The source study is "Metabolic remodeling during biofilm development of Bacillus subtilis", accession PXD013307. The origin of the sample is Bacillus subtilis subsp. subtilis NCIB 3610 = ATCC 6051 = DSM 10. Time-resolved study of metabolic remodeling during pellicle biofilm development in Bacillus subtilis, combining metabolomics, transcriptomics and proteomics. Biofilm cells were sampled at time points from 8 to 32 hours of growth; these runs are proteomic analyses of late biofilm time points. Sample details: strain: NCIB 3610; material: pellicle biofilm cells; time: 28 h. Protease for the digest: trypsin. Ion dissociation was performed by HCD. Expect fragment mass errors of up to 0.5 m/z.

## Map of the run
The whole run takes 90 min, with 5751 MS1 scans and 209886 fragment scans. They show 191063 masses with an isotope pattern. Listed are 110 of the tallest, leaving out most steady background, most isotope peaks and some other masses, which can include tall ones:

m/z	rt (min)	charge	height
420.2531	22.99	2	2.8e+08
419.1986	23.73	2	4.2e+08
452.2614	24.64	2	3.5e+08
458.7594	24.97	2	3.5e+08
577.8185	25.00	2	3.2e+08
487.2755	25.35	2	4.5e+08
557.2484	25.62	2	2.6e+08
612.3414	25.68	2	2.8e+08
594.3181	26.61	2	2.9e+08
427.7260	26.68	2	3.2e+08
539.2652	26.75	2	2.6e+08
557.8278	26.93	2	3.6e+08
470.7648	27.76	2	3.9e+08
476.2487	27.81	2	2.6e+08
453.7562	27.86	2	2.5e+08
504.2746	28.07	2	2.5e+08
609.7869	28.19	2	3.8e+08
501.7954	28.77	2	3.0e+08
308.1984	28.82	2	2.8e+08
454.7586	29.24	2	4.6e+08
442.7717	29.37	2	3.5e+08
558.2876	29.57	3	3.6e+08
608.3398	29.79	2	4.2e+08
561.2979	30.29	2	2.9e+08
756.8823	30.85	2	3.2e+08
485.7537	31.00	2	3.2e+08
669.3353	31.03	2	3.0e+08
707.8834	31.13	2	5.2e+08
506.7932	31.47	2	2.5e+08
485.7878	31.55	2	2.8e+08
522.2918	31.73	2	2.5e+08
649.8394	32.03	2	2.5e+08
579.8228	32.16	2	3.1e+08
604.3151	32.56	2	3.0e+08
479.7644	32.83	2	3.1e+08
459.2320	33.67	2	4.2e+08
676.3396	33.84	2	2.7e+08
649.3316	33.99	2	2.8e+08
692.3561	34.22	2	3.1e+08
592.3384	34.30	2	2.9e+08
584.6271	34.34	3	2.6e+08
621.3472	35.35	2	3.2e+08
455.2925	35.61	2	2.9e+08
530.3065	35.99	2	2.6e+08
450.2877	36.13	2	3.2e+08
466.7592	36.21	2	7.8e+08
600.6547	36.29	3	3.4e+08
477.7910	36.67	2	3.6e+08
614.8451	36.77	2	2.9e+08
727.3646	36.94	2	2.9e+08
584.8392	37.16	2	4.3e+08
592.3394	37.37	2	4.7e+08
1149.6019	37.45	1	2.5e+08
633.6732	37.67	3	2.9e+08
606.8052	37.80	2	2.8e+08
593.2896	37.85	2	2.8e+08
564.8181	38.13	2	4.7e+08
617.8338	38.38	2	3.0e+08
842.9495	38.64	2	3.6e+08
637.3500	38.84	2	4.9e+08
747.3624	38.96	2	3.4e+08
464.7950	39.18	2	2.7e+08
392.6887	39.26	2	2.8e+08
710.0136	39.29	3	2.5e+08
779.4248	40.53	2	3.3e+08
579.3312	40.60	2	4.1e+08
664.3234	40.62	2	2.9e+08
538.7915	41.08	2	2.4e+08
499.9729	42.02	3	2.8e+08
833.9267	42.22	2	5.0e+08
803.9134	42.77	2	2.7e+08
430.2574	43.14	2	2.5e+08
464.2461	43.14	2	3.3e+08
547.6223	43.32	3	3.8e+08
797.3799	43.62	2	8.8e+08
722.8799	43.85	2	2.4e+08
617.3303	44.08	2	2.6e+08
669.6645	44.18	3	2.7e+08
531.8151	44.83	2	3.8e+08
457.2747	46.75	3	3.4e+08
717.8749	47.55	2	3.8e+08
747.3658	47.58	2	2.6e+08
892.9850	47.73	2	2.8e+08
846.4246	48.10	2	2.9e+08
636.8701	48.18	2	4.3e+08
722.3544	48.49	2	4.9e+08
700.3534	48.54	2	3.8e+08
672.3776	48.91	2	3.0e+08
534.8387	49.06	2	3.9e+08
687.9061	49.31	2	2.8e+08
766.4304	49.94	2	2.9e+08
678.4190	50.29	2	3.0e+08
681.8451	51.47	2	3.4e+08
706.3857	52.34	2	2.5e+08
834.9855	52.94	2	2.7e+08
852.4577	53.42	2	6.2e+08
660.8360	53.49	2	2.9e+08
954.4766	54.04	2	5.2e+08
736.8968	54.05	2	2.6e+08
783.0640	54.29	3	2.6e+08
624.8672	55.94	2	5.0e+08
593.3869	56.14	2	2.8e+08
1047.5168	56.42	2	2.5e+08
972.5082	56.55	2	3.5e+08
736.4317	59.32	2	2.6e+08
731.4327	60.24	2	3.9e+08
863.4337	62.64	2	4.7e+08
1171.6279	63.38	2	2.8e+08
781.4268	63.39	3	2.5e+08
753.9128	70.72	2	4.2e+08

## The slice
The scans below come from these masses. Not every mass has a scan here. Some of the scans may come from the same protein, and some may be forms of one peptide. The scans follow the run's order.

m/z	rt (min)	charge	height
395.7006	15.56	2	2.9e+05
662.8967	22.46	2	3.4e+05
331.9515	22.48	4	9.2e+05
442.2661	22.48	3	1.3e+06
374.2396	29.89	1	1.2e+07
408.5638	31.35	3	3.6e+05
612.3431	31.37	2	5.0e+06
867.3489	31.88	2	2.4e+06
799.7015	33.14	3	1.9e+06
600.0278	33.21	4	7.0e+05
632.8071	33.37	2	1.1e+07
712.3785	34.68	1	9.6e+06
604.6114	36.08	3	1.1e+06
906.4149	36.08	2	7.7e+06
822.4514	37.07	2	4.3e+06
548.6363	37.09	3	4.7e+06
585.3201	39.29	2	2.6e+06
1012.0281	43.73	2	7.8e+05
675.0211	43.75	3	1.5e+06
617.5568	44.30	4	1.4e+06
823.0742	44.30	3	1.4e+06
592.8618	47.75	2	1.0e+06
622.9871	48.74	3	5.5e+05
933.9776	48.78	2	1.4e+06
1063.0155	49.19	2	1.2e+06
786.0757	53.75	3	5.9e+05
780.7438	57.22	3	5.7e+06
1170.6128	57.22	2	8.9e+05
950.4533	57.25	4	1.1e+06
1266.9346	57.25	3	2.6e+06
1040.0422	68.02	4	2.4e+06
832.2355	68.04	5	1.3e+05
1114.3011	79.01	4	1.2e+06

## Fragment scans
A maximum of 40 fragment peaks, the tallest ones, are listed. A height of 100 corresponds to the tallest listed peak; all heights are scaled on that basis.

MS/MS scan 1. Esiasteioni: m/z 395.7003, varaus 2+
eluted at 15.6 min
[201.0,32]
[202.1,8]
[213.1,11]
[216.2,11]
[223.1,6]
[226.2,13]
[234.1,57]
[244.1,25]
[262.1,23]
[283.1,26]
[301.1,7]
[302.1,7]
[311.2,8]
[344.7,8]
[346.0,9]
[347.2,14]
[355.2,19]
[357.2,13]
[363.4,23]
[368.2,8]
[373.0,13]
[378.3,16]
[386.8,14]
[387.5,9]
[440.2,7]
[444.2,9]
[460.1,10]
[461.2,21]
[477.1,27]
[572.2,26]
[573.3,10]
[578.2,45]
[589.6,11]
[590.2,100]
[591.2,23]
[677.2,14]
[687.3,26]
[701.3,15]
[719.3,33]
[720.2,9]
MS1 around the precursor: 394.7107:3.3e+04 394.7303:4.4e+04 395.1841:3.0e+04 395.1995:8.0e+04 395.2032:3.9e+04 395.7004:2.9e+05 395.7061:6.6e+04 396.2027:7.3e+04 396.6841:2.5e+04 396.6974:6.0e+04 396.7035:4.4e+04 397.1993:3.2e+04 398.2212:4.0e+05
Best match: AEENISK (good, 95%)
From: Uncharacterized isochorismatase family protein YrdC (yrdC, O07081) (or a close relative)
Annotation: {"234.1": "y2+", "347.2": "y3+", "461.2": "y4+", "590.2": "y5+", "719.3": "y6+", "201.0": "b2+", "444.2": "b4+", "701.3": "y6-H2O+", "302.1": "a3+", "386.8": "parent-H2O++", "591.2": "y5+ isotope", "720.2": "y6+ isotope"}

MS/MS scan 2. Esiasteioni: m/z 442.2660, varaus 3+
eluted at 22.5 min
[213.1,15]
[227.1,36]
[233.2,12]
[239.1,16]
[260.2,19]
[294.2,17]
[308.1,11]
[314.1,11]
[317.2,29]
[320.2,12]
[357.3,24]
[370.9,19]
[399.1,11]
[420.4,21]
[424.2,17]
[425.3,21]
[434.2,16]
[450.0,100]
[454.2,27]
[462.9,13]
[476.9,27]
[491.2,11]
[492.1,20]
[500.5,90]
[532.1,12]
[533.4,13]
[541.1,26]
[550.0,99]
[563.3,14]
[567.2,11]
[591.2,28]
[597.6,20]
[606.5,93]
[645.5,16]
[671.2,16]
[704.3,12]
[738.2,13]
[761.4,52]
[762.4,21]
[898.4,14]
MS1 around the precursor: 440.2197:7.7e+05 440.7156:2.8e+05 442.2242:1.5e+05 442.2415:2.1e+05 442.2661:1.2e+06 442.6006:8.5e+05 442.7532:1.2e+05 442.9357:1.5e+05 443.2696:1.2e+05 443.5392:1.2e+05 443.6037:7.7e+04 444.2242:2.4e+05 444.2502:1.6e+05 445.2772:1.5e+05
Best match: ILVTHGHLHGIK (firm, 99%)
From: Probable metallophosphoesterase YsnB (ysnB, P94559)
Annotation: {"260.2": "y2+", "317.2": "y3+", "454.2": "y4+", "567.2": "y5+", "704.3": "y6+", "761.4": "y7+", "898.4": "y8+", "450.0": "y8++", "500.5": "y9++", "550.0": "y10++", "606.5": "y11++", "227.1": "b2+", "533.4": "b10++", "308.1": "b3-H2O+", "370.9": "b7-H2O++", "762.4": "y7+ isotope"}

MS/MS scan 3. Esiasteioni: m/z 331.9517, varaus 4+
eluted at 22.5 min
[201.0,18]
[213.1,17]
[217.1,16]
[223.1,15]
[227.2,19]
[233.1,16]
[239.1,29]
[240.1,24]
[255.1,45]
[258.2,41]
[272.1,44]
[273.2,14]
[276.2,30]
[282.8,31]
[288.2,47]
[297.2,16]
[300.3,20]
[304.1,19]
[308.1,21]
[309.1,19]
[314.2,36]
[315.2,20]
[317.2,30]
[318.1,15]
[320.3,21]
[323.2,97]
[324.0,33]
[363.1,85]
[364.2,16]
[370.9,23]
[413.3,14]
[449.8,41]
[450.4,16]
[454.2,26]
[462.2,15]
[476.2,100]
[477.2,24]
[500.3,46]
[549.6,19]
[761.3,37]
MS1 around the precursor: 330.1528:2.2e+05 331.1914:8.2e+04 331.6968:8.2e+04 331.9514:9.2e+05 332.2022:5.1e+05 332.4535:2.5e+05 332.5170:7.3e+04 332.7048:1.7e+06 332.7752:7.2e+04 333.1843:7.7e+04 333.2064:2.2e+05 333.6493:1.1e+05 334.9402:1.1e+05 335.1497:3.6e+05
Same neutral mass as scan 2, in a different charge state and at about the same time. The peaks in common include that scan's b2+, y3+, y4+, y7+, y8++, y9++ and y10++.
Best match: ILVTHGHLHGIK (firm, 99%)
From: Probable metallophosphoesterase YsnB (ysnB, P94559)
Annotation: {"317.2": "y3+", "454.2": "y4+", "761.3": "y7+", "449.8": "y8++", "500.3": "y9++", "549.6": "y10++", "227.2": "b2+", "282.8": "b5++", "308.1": "b3-H2O+", "370.9": "b7-H2O++"}

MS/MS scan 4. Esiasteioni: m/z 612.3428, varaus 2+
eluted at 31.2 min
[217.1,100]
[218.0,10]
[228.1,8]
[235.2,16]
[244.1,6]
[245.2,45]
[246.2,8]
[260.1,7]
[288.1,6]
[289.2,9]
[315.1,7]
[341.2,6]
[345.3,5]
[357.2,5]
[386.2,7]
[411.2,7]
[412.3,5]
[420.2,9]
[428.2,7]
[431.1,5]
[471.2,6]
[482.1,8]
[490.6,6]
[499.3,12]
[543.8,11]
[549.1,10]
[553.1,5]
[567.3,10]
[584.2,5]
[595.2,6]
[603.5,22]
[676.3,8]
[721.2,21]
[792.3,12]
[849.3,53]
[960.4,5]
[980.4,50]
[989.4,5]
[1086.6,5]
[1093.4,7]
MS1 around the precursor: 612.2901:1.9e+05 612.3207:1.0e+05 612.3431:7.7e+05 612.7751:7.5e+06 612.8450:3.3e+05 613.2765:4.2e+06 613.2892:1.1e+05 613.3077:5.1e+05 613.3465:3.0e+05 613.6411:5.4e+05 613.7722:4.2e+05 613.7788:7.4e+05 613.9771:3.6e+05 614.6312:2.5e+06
Best match: HPALEPYAVVK (firm, 99%)
From: Probable metallophosphoesterase YsnB (ysnB, P94559)
Annotation: {"345.3": "y3+", "676.3": "y6+", "989.4": "y9+", "1086.6": "y10+", "543.8": "y10++", "235.2": "b2+", "228.1": "y2-H2O+", "217.1": "b2-H2O+", "288.1": "b3-H2O+", "960.4": "b9-H2O+", "603.5": "parent-H2O++"}

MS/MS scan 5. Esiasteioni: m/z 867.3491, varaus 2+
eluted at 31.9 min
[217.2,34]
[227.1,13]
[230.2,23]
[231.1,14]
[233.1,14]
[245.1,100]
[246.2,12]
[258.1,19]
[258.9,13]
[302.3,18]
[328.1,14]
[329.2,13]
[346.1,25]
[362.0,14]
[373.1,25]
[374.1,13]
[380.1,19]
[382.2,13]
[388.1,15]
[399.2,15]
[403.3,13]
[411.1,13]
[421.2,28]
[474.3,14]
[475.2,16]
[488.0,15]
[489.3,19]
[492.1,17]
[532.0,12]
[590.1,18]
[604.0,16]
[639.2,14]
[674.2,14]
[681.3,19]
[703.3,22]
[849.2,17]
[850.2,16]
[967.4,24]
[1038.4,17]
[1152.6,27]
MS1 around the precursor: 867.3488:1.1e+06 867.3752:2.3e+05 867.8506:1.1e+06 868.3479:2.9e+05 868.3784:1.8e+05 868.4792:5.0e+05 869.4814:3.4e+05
Best match: LMTAEQYEEM[Oxidation]TQED (good, 85%) or another sequence or form (speculative, 15%)
From: Glycine cleavage system H protein (gcvH, O32174)
Annotation: {"492.1": "y4+", "639.2": "y5+", "245.1": "b2+", "346.1": "b3+", "674.2": "b6+", "373.1": "y3-H2O+", "475.2": "y4-NH3+", "227.1": "b2-H2O+", "328.1": "b3-H2O+", "399.2": "b4-H2O+", "217.2": "a2+"}

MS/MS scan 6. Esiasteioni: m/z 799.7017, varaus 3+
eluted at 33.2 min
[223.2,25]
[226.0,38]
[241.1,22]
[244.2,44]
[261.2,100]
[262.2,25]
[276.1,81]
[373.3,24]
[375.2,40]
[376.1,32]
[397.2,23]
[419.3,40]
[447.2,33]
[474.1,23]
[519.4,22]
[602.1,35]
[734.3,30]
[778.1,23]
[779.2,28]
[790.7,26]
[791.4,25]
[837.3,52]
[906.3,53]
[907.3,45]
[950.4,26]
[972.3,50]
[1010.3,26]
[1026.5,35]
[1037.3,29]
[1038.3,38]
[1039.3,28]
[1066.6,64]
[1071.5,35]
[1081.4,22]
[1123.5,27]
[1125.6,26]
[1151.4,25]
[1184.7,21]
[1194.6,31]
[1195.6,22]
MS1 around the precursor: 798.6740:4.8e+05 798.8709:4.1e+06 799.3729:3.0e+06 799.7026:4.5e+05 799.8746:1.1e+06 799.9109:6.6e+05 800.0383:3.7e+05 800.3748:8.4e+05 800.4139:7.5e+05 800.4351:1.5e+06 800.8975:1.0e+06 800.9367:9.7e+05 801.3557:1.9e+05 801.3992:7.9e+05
Best match: RHEAEVDLMIHC[Carbamidomethyl]GDSELETR (good, 90%)
From: Probable metallophosphoesterase YsnB (ysnB, P94559)
Annotation: {"276.1": "y2+", "734.3": "y6+", "906.3": "y8+", "602.1": "y10++", "837.3": "b7+", "419.3": "b7++", "950.4": "b8+", "1081.4": "b9+", "1194.6": "b10+", "1195.6": "b10+ isotope"}

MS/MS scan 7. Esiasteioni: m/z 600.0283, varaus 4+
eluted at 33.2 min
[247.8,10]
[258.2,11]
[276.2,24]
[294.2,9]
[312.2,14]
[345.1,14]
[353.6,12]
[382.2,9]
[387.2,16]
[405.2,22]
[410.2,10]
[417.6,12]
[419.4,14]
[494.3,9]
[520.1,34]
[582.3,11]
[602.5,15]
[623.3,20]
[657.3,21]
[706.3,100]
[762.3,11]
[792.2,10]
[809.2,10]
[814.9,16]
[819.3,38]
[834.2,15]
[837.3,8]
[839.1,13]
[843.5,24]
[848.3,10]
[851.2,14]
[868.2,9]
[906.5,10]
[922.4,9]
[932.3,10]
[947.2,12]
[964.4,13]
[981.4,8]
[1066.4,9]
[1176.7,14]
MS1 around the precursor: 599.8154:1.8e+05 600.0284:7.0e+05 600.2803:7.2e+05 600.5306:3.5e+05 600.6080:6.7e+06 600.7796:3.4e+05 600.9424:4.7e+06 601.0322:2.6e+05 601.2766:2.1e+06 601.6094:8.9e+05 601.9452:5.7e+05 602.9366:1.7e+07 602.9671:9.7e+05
Same neutral mass as scan 6, at another charge and at about the same time. The peaks in common include scan 6's b7+, b7++, y2+, y8+ and y10++.
Best match: RHEAEVDLMIHC[Carbamidomethyl]GDSELETR (good, 90%)
From: Probable metallophosphoesterase YsnB (ysnB, P94559)
Annotation: {"276.2": "y2+", "405.2": "y3+", "906.5": "y8+", "1066.4": "y9+", "602.5": "y10++", "294.2": "b2+", "494.3": "b4+", "247.8": "b4++", "623.3": "b5+", "312.2": "b5++", "837.3": "b7+", "419.4": "b7++", "258.2": "y2-H2O+", "387.2": "y3-H2O+", "819.3": "b7-H2O+", "657.3": "b11-H2O++"}

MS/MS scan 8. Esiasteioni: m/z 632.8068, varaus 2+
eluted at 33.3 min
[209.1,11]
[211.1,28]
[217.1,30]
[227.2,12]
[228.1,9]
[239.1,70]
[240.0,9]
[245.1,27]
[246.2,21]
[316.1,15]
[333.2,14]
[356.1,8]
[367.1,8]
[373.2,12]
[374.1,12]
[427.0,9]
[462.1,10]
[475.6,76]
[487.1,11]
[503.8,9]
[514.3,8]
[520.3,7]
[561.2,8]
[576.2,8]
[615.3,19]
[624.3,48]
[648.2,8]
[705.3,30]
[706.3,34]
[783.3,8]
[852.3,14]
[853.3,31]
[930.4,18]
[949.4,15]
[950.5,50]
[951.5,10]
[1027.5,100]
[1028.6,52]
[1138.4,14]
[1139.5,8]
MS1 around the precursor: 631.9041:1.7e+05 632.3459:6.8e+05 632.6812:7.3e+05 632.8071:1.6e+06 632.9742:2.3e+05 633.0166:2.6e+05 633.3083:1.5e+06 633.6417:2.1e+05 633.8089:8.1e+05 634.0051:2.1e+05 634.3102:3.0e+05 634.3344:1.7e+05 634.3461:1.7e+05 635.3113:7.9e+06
Best match: ADEPFGSVESVK (firm, 99%)
From: Glycine cleavage system H protein (gcvH, O32174)
Annotation: {"246.2": "y2+", "333.2": "y3+", "462.1": "y4+", "561.2": "y5+", "648.2": "y6+", "705.3": "y7+", "852.3": "y8+", "949.4": "y9+", "475.6": "y9++", "316.1": "b3+"}

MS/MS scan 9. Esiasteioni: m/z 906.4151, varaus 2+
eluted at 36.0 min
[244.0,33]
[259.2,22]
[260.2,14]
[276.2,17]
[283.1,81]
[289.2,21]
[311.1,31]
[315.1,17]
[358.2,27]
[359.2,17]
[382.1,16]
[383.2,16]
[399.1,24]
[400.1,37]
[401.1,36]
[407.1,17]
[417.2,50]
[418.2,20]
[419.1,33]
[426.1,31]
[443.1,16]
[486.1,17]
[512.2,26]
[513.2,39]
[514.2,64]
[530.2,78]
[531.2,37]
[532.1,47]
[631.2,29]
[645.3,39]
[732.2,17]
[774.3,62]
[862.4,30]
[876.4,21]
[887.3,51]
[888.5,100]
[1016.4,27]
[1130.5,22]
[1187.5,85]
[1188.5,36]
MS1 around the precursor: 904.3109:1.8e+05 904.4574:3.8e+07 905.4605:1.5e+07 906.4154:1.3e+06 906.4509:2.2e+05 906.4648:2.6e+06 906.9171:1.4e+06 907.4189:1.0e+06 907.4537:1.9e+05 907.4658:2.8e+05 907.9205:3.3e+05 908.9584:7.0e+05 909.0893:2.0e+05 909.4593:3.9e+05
Best match: FYDQAGNEIEDLQNR (firm, 99%)
From: Probable metallophosphoesterase YsnB (ysnB, P94559)
Annotation: {"289.2": "y2+", "417.2": "y3+", "530.2": "y4+", "645.3": "y5+", "774.3": "y6+", "887.3": "y7+", "1016.4": "y8+", "1130.5": "y9+", "1187.5": "y10+", "311.1": "b2+", "426.1": "b3+", "399.1": "y3-H2O+", "400.1": "y3-NH3+", "512.2": "y4-H2O+", "513.2": "y4-NH3+", "283.1": "a2+", "418.2": "y3+ isotope", "531.2": "y4+ isotope", "1188.5": "y10+ isotope"}

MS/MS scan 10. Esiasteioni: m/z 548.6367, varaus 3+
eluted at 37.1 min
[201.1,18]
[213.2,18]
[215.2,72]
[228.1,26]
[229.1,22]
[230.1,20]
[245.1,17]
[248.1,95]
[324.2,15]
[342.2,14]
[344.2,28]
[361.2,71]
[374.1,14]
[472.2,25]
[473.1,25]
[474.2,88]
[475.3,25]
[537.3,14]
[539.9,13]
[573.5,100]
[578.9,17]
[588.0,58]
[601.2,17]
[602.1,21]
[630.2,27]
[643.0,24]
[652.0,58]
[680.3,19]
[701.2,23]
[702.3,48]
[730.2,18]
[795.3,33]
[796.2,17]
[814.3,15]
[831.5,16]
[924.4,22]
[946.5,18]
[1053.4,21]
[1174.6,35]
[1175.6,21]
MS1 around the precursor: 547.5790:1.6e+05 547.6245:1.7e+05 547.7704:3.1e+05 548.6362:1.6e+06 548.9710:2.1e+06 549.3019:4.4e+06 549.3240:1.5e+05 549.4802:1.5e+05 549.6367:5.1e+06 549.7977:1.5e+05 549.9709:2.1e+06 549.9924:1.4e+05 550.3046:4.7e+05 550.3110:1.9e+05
Best match: EIVKPMDEEVIITK (firm, 99%)
From: Uncharacterized isochorismatase family protein YrdC (yrdC, O07081)
Annotation: {"248.1": "y2+", "361.2": "y3+", "573.5": "y5+", "702.3": "y6+", "831.5": "y7+", "946.5": "y8+", "1174.6": "y10+", "588.0": "y10++", "652.0": "y11++", "701.2": "y12++", "342.2": "b3+", "472.2": "b8++", "344.2": "y3-NH3+", "578.9": "y10-H2O++", "324.2": "b3-H2O+", "680.3": "b6-H2O+", "924.4": "b8-H2O+", "1053.4": "b9-H2O+", "215.2": "a2+", "474.2": "y4+ or y8++", "1175.6": "y10+ isotope"}

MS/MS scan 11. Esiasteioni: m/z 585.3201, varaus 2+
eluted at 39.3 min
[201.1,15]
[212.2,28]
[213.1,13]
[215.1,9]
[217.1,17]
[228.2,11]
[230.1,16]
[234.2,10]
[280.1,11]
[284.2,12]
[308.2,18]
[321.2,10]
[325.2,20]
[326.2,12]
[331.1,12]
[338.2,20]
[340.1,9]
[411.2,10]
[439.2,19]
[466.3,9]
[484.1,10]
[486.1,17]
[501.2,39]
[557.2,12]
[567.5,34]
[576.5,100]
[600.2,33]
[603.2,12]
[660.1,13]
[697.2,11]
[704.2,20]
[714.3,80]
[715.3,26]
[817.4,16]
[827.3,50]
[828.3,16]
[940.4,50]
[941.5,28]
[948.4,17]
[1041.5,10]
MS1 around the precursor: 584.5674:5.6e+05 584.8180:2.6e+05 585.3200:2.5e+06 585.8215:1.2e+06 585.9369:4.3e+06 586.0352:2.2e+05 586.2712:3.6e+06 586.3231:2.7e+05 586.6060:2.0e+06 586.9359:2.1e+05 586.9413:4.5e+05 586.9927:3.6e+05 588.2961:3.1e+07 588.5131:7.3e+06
Best match: QTLLNVYYR (firm, 99%)
From: Probable metallophosphoesterase YsnB (ysnB, P94559)
Annotation: {"338.2": "y2+", "501.2": "y3+", "600.2": "y4+", "714.3": "y5+", "827.3": "y6+", "940.4": "y7+", "1041.5": "y8+", "230.1": "b2+", "484.1": "y3-NH3+", "697.2": "y5-NH3+", "439.2": "b4-NH3+", "576.5": "parent-H2O++", "715.3": "y5+ isotope", "828.3": "y6+ isotope", "941.5": "y7+ isotope"}

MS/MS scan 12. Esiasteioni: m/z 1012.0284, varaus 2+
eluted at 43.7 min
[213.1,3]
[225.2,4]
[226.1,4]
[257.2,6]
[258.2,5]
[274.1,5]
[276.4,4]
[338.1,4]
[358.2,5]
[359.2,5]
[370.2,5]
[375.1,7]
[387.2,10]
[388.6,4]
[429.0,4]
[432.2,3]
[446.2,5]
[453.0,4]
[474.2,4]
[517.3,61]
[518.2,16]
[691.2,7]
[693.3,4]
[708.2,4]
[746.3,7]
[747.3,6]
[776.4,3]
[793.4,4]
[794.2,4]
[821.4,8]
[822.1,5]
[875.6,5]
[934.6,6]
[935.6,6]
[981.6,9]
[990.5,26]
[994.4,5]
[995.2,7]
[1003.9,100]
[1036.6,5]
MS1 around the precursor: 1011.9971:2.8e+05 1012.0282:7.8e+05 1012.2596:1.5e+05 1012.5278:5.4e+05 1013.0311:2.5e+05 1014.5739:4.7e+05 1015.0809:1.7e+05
Best match: RTESYAILTLENDAATVR (firm, 99%)
From: Probable metallophosphoesterase YsnB (ysnB, P94559)
Annotation: {"274.1": "y2+", "375.1": "y3+", "517.3": "y5+", "746.3": "y7+", "258.2": "b2+", "387.2": "b3+", "474.2": "b4+", "708.2": "b6+", "821.4": "b7+", "257.2": "y2-NH3+", "358.2": "y3-NH3+", "370.2": "b3-NH3+", "691.2": "b6-NH3+", "359.2": "a3+", "793.4": "a7+", "1003.9": "parent-NH3++", "518.2": "y5+ isotope"}

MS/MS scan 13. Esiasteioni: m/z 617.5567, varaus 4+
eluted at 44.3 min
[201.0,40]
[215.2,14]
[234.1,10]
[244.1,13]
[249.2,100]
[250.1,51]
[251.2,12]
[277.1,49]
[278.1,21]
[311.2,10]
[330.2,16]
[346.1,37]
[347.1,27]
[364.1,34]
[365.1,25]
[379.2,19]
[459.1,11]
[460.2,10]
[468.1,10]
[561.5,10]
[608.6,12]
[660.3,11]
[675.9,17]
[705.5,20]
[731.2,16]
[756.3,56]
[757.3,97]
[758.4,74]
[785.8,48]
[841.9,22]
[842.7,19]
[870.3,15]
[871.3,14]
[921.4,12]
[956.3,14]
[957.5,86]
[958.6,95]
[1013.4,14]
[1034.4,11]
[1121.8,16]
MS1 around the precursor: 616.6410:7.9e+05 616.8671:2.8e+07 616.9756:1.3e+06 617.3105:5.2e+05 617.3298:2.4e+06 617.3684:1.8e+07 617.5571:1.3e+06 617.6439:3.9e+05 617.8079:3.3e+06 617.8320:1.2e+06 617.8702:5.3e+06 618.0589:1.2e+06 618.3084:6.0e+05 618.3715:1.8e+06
Best match: AEELGADVIC[Carbamidomethyl]FGHSHIAGSEVLR (good, 90%)
From: Probable metallophosphoesterase YsnB (ysnB, P94559)
Annotation: {"660.3": "y6+", "731.2": "y7+", "705.5": "y13++", "785.8": "y14++", "841.9": "y15++", "1013.4": "y19++", "675.9": "y19+++", "201.0": "b2+", "330.2": "b3+"}

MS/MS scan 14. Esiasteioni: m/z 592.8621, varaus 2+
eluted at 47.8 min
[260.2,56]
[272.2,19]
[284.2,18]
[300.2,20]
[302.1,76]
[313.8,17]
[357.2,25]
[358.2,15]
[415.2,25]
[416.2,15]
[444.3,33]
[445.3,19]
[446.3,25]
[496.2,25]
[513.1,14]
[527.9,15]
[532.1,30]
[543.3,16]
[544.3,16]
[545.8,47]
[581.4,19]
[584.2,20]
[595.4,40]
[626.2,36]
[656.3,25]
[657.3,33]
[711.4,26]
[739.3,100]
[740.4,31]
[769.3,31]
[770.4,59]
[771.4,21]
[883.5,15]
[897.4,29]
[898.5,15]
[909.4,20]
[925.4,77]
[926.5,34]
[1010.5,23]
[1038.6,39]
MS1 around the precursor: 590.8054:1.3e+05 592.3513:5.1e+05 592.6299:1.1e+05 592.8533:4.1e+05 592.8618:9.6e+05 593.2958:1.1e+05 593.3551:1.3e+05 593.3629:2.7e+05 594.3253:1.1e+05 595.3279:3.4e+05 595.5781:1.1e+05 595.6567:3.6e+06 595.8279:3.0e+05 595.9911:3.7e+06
Best match: RDQLLLWLK (good, 85%) or another sequence or form (speculative, 15%)
Annotation: {"260.2": "y2+", "446.3": "y3+", "272.2": "b2+", "513.1": "b4+", "626.2": "b5+", "313.8": "b5++", "739.3": "b6+", "925.4": "b7+", "1038.6": "b8+", "496.2": "b4-NH3+", "711.4": "a6+", "1010.5": "y8-H2O+ or a8+", "740.4": "b6+ isotope", "926.5": "b7+ isotope"}

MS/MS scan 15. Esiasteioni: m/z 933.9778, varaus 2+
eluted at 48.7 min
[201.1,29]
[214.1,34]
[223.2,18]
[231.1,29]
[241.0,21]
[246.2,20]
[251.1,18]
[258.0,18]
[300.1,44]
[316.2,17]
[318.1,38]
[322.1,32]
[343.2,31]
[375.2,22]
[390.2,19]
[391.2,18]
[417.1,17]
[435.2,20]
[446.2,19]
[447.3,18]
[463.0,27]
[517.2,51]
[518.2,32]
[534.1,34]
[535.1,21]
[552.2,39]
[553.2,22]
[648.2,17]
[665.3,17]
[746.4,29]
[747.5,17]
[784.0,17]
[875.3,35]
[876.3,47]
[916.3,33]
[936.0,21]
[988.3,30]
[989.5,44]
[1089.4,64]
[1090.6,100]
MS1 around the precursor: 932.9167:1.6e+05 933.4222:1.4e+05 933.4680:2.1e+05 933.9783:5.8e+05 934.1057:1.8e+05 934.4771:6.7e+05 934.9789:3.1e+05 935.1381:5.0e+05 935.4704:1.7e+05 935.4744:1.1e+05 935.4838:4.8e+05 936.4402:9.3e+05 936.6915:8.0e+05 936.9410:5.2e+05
Compared with scan 12, this peptide measures about 156.10 Da lighter. Shared peaks include that scan's y3+, y5+ and y7+. Shifted by that mass: scan 12's b3+ to 231.1 (b2+ here), b4+ to 318.1 (b3+ here), b6+ to 552.2 (b5+ here), b7+ to 665.3 (b6+ here).
Best match: TESYAILTLENDAATVR (firm, 99%)
From: Probable metallophosphoesterase YsnB (ysnB, P94559)
Annotation: {"375.2": "y3+", "446.2": "y4+", "517.2": "y5+", "746.4": "y7+", "875.3": "y8+", "1089.4": "y10+", "231.1": "b2+", "318.1": "b3+", "552.2": "b5+", "665.3": "b6+", "300.1": "b3-H2O+", "463.0": "b4-H2O+", "534.1": "b5-H2O+", "747.5": "y7+ isotope"}

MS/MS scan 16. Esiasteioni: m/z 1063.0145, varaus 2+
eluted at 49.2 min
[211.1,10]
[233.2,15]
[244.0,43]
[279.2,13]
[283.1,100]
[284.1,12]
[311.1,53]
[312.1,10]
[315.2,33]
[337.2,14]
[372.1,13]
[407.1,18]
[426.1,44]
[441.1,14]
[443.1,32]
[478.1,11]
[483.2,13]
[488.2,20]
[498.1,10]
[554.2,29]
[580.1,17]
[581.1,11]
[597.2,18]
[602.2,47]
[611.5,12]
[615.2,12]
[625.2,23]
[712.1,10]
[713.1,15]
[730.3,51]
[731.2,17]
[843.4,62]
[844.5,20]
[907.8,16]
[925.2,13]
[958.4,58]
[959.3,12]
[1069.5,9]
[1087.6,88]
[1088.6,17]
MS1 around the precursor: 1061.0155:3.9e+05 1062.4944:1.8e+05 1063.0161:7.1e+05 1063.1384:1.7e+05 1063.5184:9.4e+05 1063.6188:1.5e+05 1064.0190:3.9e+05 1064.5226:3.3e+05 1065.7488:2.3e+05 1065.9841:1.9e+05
Compared with scan 9, this peptide measures about 313.20 Da heavier. The peaks in common include that scan's b2+ and b3+. Moved by the same mass: that scan's y2+ to 602.2 (y5+ here), y3+ to 730.3 (y6+ here), y4+ to 843.4 (y7+ here), y5+ to 958.4 (y8+ here), y6+ to 1087.6 (y9+ here).
Best match: FYDQAGNEIEDLQNRVTL (firm, 99%)
From: Probable metallophosphoesterase YsnB (ysnB, P94559)
Annotation: {"233.2": "y2+", "488.2": "y4+", "602.2": "y5+", "730.3": "y6+", "843.4": "y7+", "958.4": "y8+", "1087.6": "y9+", "907.8": "y16++", "311.1": "b2+", "426.1": "b3+", "554.2": "b4+", "625.2": "b5+", "925.2": "b8+", "1069.5": "y9-H2O+", "283.1": "a2+", "597.2": "a5+", "731.2": "y6+ isotope", "844.5": "y7+ isotope", "959.3": "y8+ isotope", "1088.6": "y9+ isotope"}

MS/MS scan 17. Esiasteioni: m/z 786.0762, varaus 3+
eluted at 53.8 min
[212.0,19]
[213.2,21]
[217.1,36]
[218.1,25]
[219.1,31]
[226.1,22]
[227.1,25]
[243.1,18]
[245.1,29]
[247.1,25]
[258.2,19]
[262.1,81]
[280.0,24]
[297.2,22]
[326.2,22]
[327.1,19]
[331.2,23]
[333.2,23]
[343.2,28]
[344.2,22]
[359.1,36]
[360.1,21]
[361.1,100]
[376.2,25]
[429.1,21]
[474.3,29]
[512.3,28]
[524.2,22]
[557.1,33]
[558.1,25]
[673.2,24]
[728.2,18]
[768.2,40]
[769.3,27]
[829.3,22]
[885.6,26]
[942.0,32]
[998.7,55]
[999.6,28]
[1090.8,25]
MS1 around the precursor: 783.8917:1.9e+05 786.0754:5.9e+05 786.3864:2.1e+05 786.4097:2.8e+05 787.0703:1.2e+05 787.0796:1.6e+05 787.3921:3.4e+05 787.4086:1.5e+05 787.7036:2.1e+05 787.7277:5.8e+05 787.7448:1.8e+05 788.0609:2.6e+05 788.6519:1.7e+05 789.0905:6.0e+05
Best match: M[Oxidation]NVLIISDSHGLEEELQTIAK (firm, 99%)
From: Probable metallophosphoesterase YsnB (ysnB, P94559)
Annotation: {"218.1": "y2+", "331.2": "y3+", "217.1": "y4++", "728.2": "y13++", "524.2": "y14+++", "829.3": "y15++", "885.6": "y16++", "942.0": "y17++", "998.7": "y18++", "262.1": "b2+", "361.1": "b3+", "474.3": "b4+", "245.1": "b2-NH3+", "343.2": "b3-H2O+", "333.2": "a3+"}

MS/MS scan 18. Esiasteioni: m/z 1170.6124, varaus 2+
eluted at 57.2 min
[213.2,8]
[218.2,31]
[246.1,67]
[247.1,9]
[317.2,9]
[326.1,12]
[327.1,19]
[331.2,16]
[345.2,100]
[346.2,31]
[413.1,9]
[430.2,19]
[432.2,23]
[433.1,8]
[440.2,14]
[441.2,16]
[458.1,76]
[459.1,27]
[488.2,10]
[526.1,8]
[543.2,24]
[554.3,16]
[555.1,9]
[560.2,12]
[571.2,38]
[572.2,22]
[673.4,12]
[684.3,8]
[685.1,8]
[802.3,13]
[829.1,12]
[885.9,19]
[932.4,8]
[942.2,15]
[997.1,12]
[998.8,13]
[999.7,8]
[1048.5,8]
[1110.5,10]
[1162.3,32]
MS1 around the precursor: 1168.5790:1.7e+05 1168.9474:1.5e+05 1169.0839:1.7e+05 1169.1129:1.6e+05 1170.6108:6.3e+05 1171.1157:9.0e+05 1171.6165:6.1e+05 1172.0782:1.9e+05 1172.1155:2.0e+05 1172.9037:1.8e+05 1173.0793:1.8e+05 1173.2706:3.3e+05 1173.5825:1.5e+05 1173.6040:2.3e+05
Relative to scan 17, this peptide measures about 16.00 Da lighter. Shared peaks include that scan's y2+, y3+, y15++ and y17++. Shifted by that mass: that scan's b2+ to 246.1, b3+ to 345.2, b4+ to 458.1.
Best match: MNVLIISDSHGLEEELQTIAK (firm, 99%)
From: Probable metallophosphoesterase YsnB (ysnB, P94559)
Annotation: {"218.2": "y2+", "331.2": "y3+", "432.2": "y4+", "560.2": "y5+", "673.4": "y6+", "802.3": "y7+", "829.1": "y15++", "942.2": "y17++", "246.1": "b2+", "345.2": "b3+", "458.1": "b4+", "571.2": "b5+", "684.3": "b6+", "1110.5": "b10+", "327.1": "b3-H2O+", "440.2": "b4-H2O+", "441.2": "b4-NH3+", "554.3": "b5-NH3+", "317.2": "a3+", "430.2": "a4+", "543.2": "a5+ or y5-NH3+", "433.1": "y4+ isotope", "459.1": "b4+ isotope"}

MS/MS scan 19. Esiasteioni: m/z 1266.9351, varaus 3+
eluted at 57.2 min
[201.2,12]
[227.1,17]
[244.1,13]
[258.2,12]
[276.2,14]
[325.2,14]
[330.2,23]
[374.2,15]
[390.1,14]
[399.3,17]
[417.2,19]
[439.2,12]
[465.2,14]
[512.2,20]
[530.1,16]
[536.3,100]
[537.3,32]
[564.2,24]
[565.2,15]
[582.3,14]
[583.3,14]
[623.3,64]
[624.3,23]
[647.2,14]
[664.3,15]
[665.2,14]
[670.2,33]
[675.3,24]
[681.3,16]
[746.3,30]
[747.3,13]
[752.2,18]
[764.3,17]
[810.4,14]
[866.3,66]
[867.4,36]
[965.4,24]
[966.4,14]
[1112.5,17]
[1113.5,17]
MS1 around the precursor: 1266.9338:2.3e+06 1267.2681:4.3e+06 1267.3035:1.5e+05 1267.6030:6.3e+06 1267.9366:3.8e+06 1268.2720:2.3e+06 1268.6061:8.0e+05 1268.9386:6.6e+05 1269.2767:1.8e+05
Best match: TVSELYAPINGTVVEVNEDLDDSPEFVNESPYEK (good, 90%)
From: Glycine cleavage system H protein (gcvH, O32174)
Annotation: {"276.2": "y2+", "439.2": "y3+", "536.3": "y4+", "623.3": "y5+", "752.2": "y6+", "866.3": "y7+", "965.4": "y8+", "1112.5": "y9+", "670.2": "y11++", "201.2": "b2+", "417.2": "b4+", "530.1": "b5+", "764.3": "b7+", "258.2": "y2-H2O+", "399.3": "b4-H2O+", "512.2": "b5-H2O+", "675.3": "b6-H2O+", "746.3": "b7-H2O+", "537.3": "y4+ isotope", "624.3": "y5+ isotope", "747.3": "b7-H2O+ isotope", "867.4": "y7+ isotope", "966.4": "y8+ isotope"}

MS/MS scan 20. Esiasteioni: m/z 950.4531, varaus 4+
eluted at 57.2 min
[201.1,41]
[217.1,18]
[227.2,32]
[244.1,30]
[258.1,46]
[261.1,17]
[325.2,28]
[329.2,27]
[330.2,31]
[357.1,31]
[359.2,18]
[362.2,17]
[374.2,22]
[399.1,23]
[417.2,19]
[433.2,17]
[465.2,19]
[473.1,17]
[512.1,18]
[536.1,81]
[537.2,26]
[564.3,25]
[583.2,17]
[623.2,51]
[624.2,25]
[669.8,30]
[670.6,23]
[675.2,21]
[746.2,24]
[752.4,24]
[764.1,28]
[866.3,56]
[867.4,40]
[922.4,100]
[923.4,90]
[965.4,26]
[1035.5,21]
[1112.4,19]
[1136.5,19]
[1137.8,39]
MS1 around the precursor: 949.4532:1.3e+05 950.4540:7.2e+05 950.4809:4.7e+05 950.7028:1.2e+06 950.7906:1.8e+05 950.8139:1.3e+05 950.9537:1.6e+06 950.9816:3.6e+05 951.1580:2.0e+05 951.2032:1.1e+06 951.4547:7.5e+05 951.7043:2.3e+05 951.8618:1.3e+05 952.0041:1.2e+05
The same neutral mass as scan 19, in a different charge state and at about the same time. The peaks in common include that scan's b7+, y4+, y5+, y6+, y7+, y8+, y9+ and y11++.
Best match: TVSELYAPINGTVVEVNEDLDDSPEFVNESPYEK (good, 90%)
From: Glycine cleavage system H protein (gcvH, O32174)
Annotation: {"536.1": "y4+", "623.2": "y5+", "752.4": "y6+", "866.3": "y7+", "965.4": "y8+", "1112.4": "y9+", "669.8": "y11++", "201.1": "b2+", "417.2": "b4+", "764.1": "b7+", "399.1": "b4-H2O+", "512.1": "b5-H2O+", "675.2": "b6-H2O+", "746.2": "b7-H2O+", "537.2": "y4+ isotope", "624.2": "y5+ isotope"}

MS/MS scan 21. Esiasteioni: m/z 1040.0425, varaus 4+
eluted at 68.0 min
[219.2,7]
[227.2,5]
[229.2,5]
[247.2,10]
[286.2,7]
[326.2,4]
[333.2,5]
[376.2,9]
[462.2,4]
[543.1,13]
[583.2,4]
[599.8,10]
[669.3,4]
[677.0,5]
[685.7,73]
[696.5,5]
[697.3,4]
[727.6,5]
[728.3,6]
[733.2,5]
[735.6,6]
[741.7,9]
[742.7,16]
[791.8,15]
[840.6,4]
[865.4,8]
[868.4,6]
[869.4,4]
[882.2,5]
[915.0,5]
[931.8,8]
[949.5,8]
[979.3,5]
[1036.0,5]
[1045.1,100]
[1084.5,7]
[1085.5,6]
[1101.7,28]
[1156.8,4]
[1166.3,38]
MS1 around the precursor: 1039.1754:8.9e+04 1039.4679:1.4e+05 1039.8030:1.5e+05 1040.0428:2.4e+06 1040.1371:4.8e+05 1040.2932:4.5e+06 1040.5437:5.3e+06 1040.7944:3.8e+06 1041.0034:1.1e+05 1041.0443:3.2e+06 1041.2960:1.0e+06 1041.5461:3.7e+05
Compared with scan 8, this peptide measures about 2892.54 Da heavier. Recurring here: that scan's y3+, y4+ and y9+.
Best match: IGITHFAQSELGDIVFVELPEVGAEIKADEPFGSVESVK (good, 90%)
From: Glycine cleavage system H protein (gcvH, O32174)
Annotation: {"333.2": "y3+", "462.2": "y4+", "949.5": "y9+", "931.8": "y18++", "669.3": "b6+", "868.4": "b8+", "1084.5": "b10+", "599.8": "b11++", "685.7": "b13++", "741.7": "b14++", "791.8": "b15++", "229.2": "y2-NH3+", "543.1": "b10++ or y5-H2O+", "1085.5": "b10+ isotope"}

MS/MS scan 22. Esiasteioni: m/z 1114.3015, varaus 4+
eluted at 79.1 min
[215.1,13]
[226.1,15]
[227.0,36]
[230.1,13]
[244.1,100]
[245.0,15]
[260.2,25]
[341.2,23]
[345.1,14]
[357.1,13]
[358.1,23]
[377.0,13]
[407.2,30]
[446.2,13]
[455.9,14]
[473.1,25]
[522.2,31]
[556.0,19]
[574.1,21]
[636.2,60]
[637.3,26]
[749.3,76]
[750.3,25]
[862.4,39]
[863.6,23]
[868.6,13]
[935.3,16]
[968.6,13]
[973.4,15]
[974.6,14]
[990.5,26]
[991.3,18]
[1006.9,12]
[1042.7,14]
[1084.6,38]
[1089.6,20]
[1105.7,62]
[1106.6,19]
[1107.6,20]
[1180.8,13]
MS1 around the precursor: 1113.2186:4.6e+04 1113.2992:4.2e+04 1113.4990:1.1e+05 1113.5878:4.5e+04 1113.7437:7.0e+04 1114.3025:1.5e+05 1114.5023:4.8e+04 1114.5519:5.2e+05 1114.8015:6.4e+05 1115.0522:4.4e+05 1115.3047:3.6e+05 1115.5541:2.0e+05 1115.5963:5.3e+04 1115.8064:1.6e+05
Best match: DQNDTYYDAATIHNISLATLHDEFATILTTDQLINDFIK (good, 90%)
From: Uncharacterized isochorismatase family protein YrdC (yrdC, O07081)
Annotation: {"260.2": "y2+", "407.2": "y3+", "522.2": "y4+", "636.2": "y5+", "749.3": "y6+", "862.4": "y7+", "990.5": "y8+", "1105.7": "y9+", "244.1": "b2+", "358.1": "b3+", "473.1": "b4+", "574.1": "b5+", "968.6": "b17++", "226.1": "b2-H2O+", "227.0": "b2-NH3+", "637.3": "y5+ isotope", "750.3": "y6+ isotope", "863.6": "y7+ isotope", "991.3": "y8+ isotope", "1106.6": "y9+ isotope"}

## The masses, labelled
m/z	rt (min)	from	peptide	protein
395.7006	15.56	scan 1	AEENISK	yrdC (or a close relative)
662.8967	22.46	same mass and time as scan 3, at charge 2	ILVTHGHLHGIK	ysnB
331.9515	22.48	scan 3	ILVTHGHLHGIK	ysnB
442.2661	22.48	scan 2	ILVTHGHLHGIK	ysnB
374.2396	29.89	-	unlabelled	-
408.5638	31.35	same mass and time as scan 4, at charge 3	HPALEPYAVVK	ysnB
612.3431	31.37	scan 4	HPALEPYAVVK	ysnB
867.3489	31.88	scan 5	LMTAEQYEEM[Oxidation]TQED	gcvH
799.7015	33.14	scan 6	RHEAEVDLMIHC[Carbamidomethyl]GDSELETR	ysnB
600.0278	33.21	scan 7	RHEAEVDLMIHC[Carbamidomethyl]GDSELETR	ysnB
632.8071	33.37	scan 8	ADEPFGSVESVK	gcvH
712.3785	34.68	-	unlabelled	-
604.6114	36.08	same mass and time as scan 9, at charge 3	FYDQAGNEIEDLQNR	ysnB
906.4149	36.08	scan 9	FYDQAGNEIEDLQNR	ysnB
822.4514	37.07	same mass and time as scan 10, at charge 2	EIVKPMDEEVIITK	yrdC
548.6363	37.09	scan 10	EIVKPMDEEVIITK	yrdC
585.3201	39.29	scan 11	QTLLNVYYR	ysnB
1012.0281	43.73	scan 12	RTESYAILTLENDAATVR	ysnB
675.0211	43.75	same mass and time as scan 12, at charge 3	RTESYAILTLENDAATVR	ysnB
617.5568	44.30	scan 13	AEELGADVIC[Carbamidomethyl]FGHSHIAGSEVLR	ysnB
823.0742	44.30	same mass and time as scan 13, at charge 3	AEELGADVIC[Carbamidomethyl]FGHSHIAGSEVLR	ysnB
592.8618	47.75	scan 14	RDQLLLWLK	-
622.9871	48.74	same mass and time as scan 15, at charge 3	TESYAILTLENDAATVR	ysnB
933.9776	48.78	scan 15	TESYAILTLENDAATVR	ysnB
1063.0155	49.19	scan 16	FYDQAGNEIEDLQNRVTL	ysnB
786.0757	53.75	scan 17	M[Oxidation]NVLIISDSHGLEEELQTIAK	ysnB
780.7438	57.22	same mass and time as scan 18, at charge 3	MNVLIISDSHGLEEELQTIAK	ysnB
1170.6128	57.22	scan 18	MNVLIISDSHGLEEELQTIAK	ysnB
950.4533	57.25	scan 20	TVSELYAPINGTVVEVNEDLDDSPEFVNESPYEK	gcvH
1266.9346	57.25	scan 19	TVSELYAPINGTVVEVNEDLDDSPEFVNESPYEK	gcvH
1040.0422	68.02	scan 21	IGITHFAQSELGDIVFVELPEVGAEIKADEPFGSVESVK	gcvH
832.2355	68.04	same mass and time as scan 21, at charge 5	IGITHFAQSELGDIVFVELPEVGAEIKADEPFGSVESVK	gcvH
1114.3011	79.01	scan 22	DQNDTYYDAATIHNISLATLHDEFATILTTDQLINDFIK	yrdC

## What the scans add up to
- Scans 1, 10 and 22: 3 peptides of Uncharacterized isochorismatase family protein YrdC (yrdC, O07081). These scans cover residues 29-35, 72-85 and 147-185 of its 187 residues. 1 of the peptides could also come from a close relative.
- Scans 2, 3, 4, 6, 7, 9, 11, 12, 13, 15, 16, 17 and 18: 10 peptides of Probable metallophosphoesterase YsnB (ysnB, P94559). These scans cover residues 1-52, 74-117 and 134-169 of its 169 residues.
- Scans 5, 8, 19, 20 and 21: 4 peptides of Glycine cleavage system H protein (gcvH, O32174). These scans cover residues 25-97 and 114-127 of its 127 residues.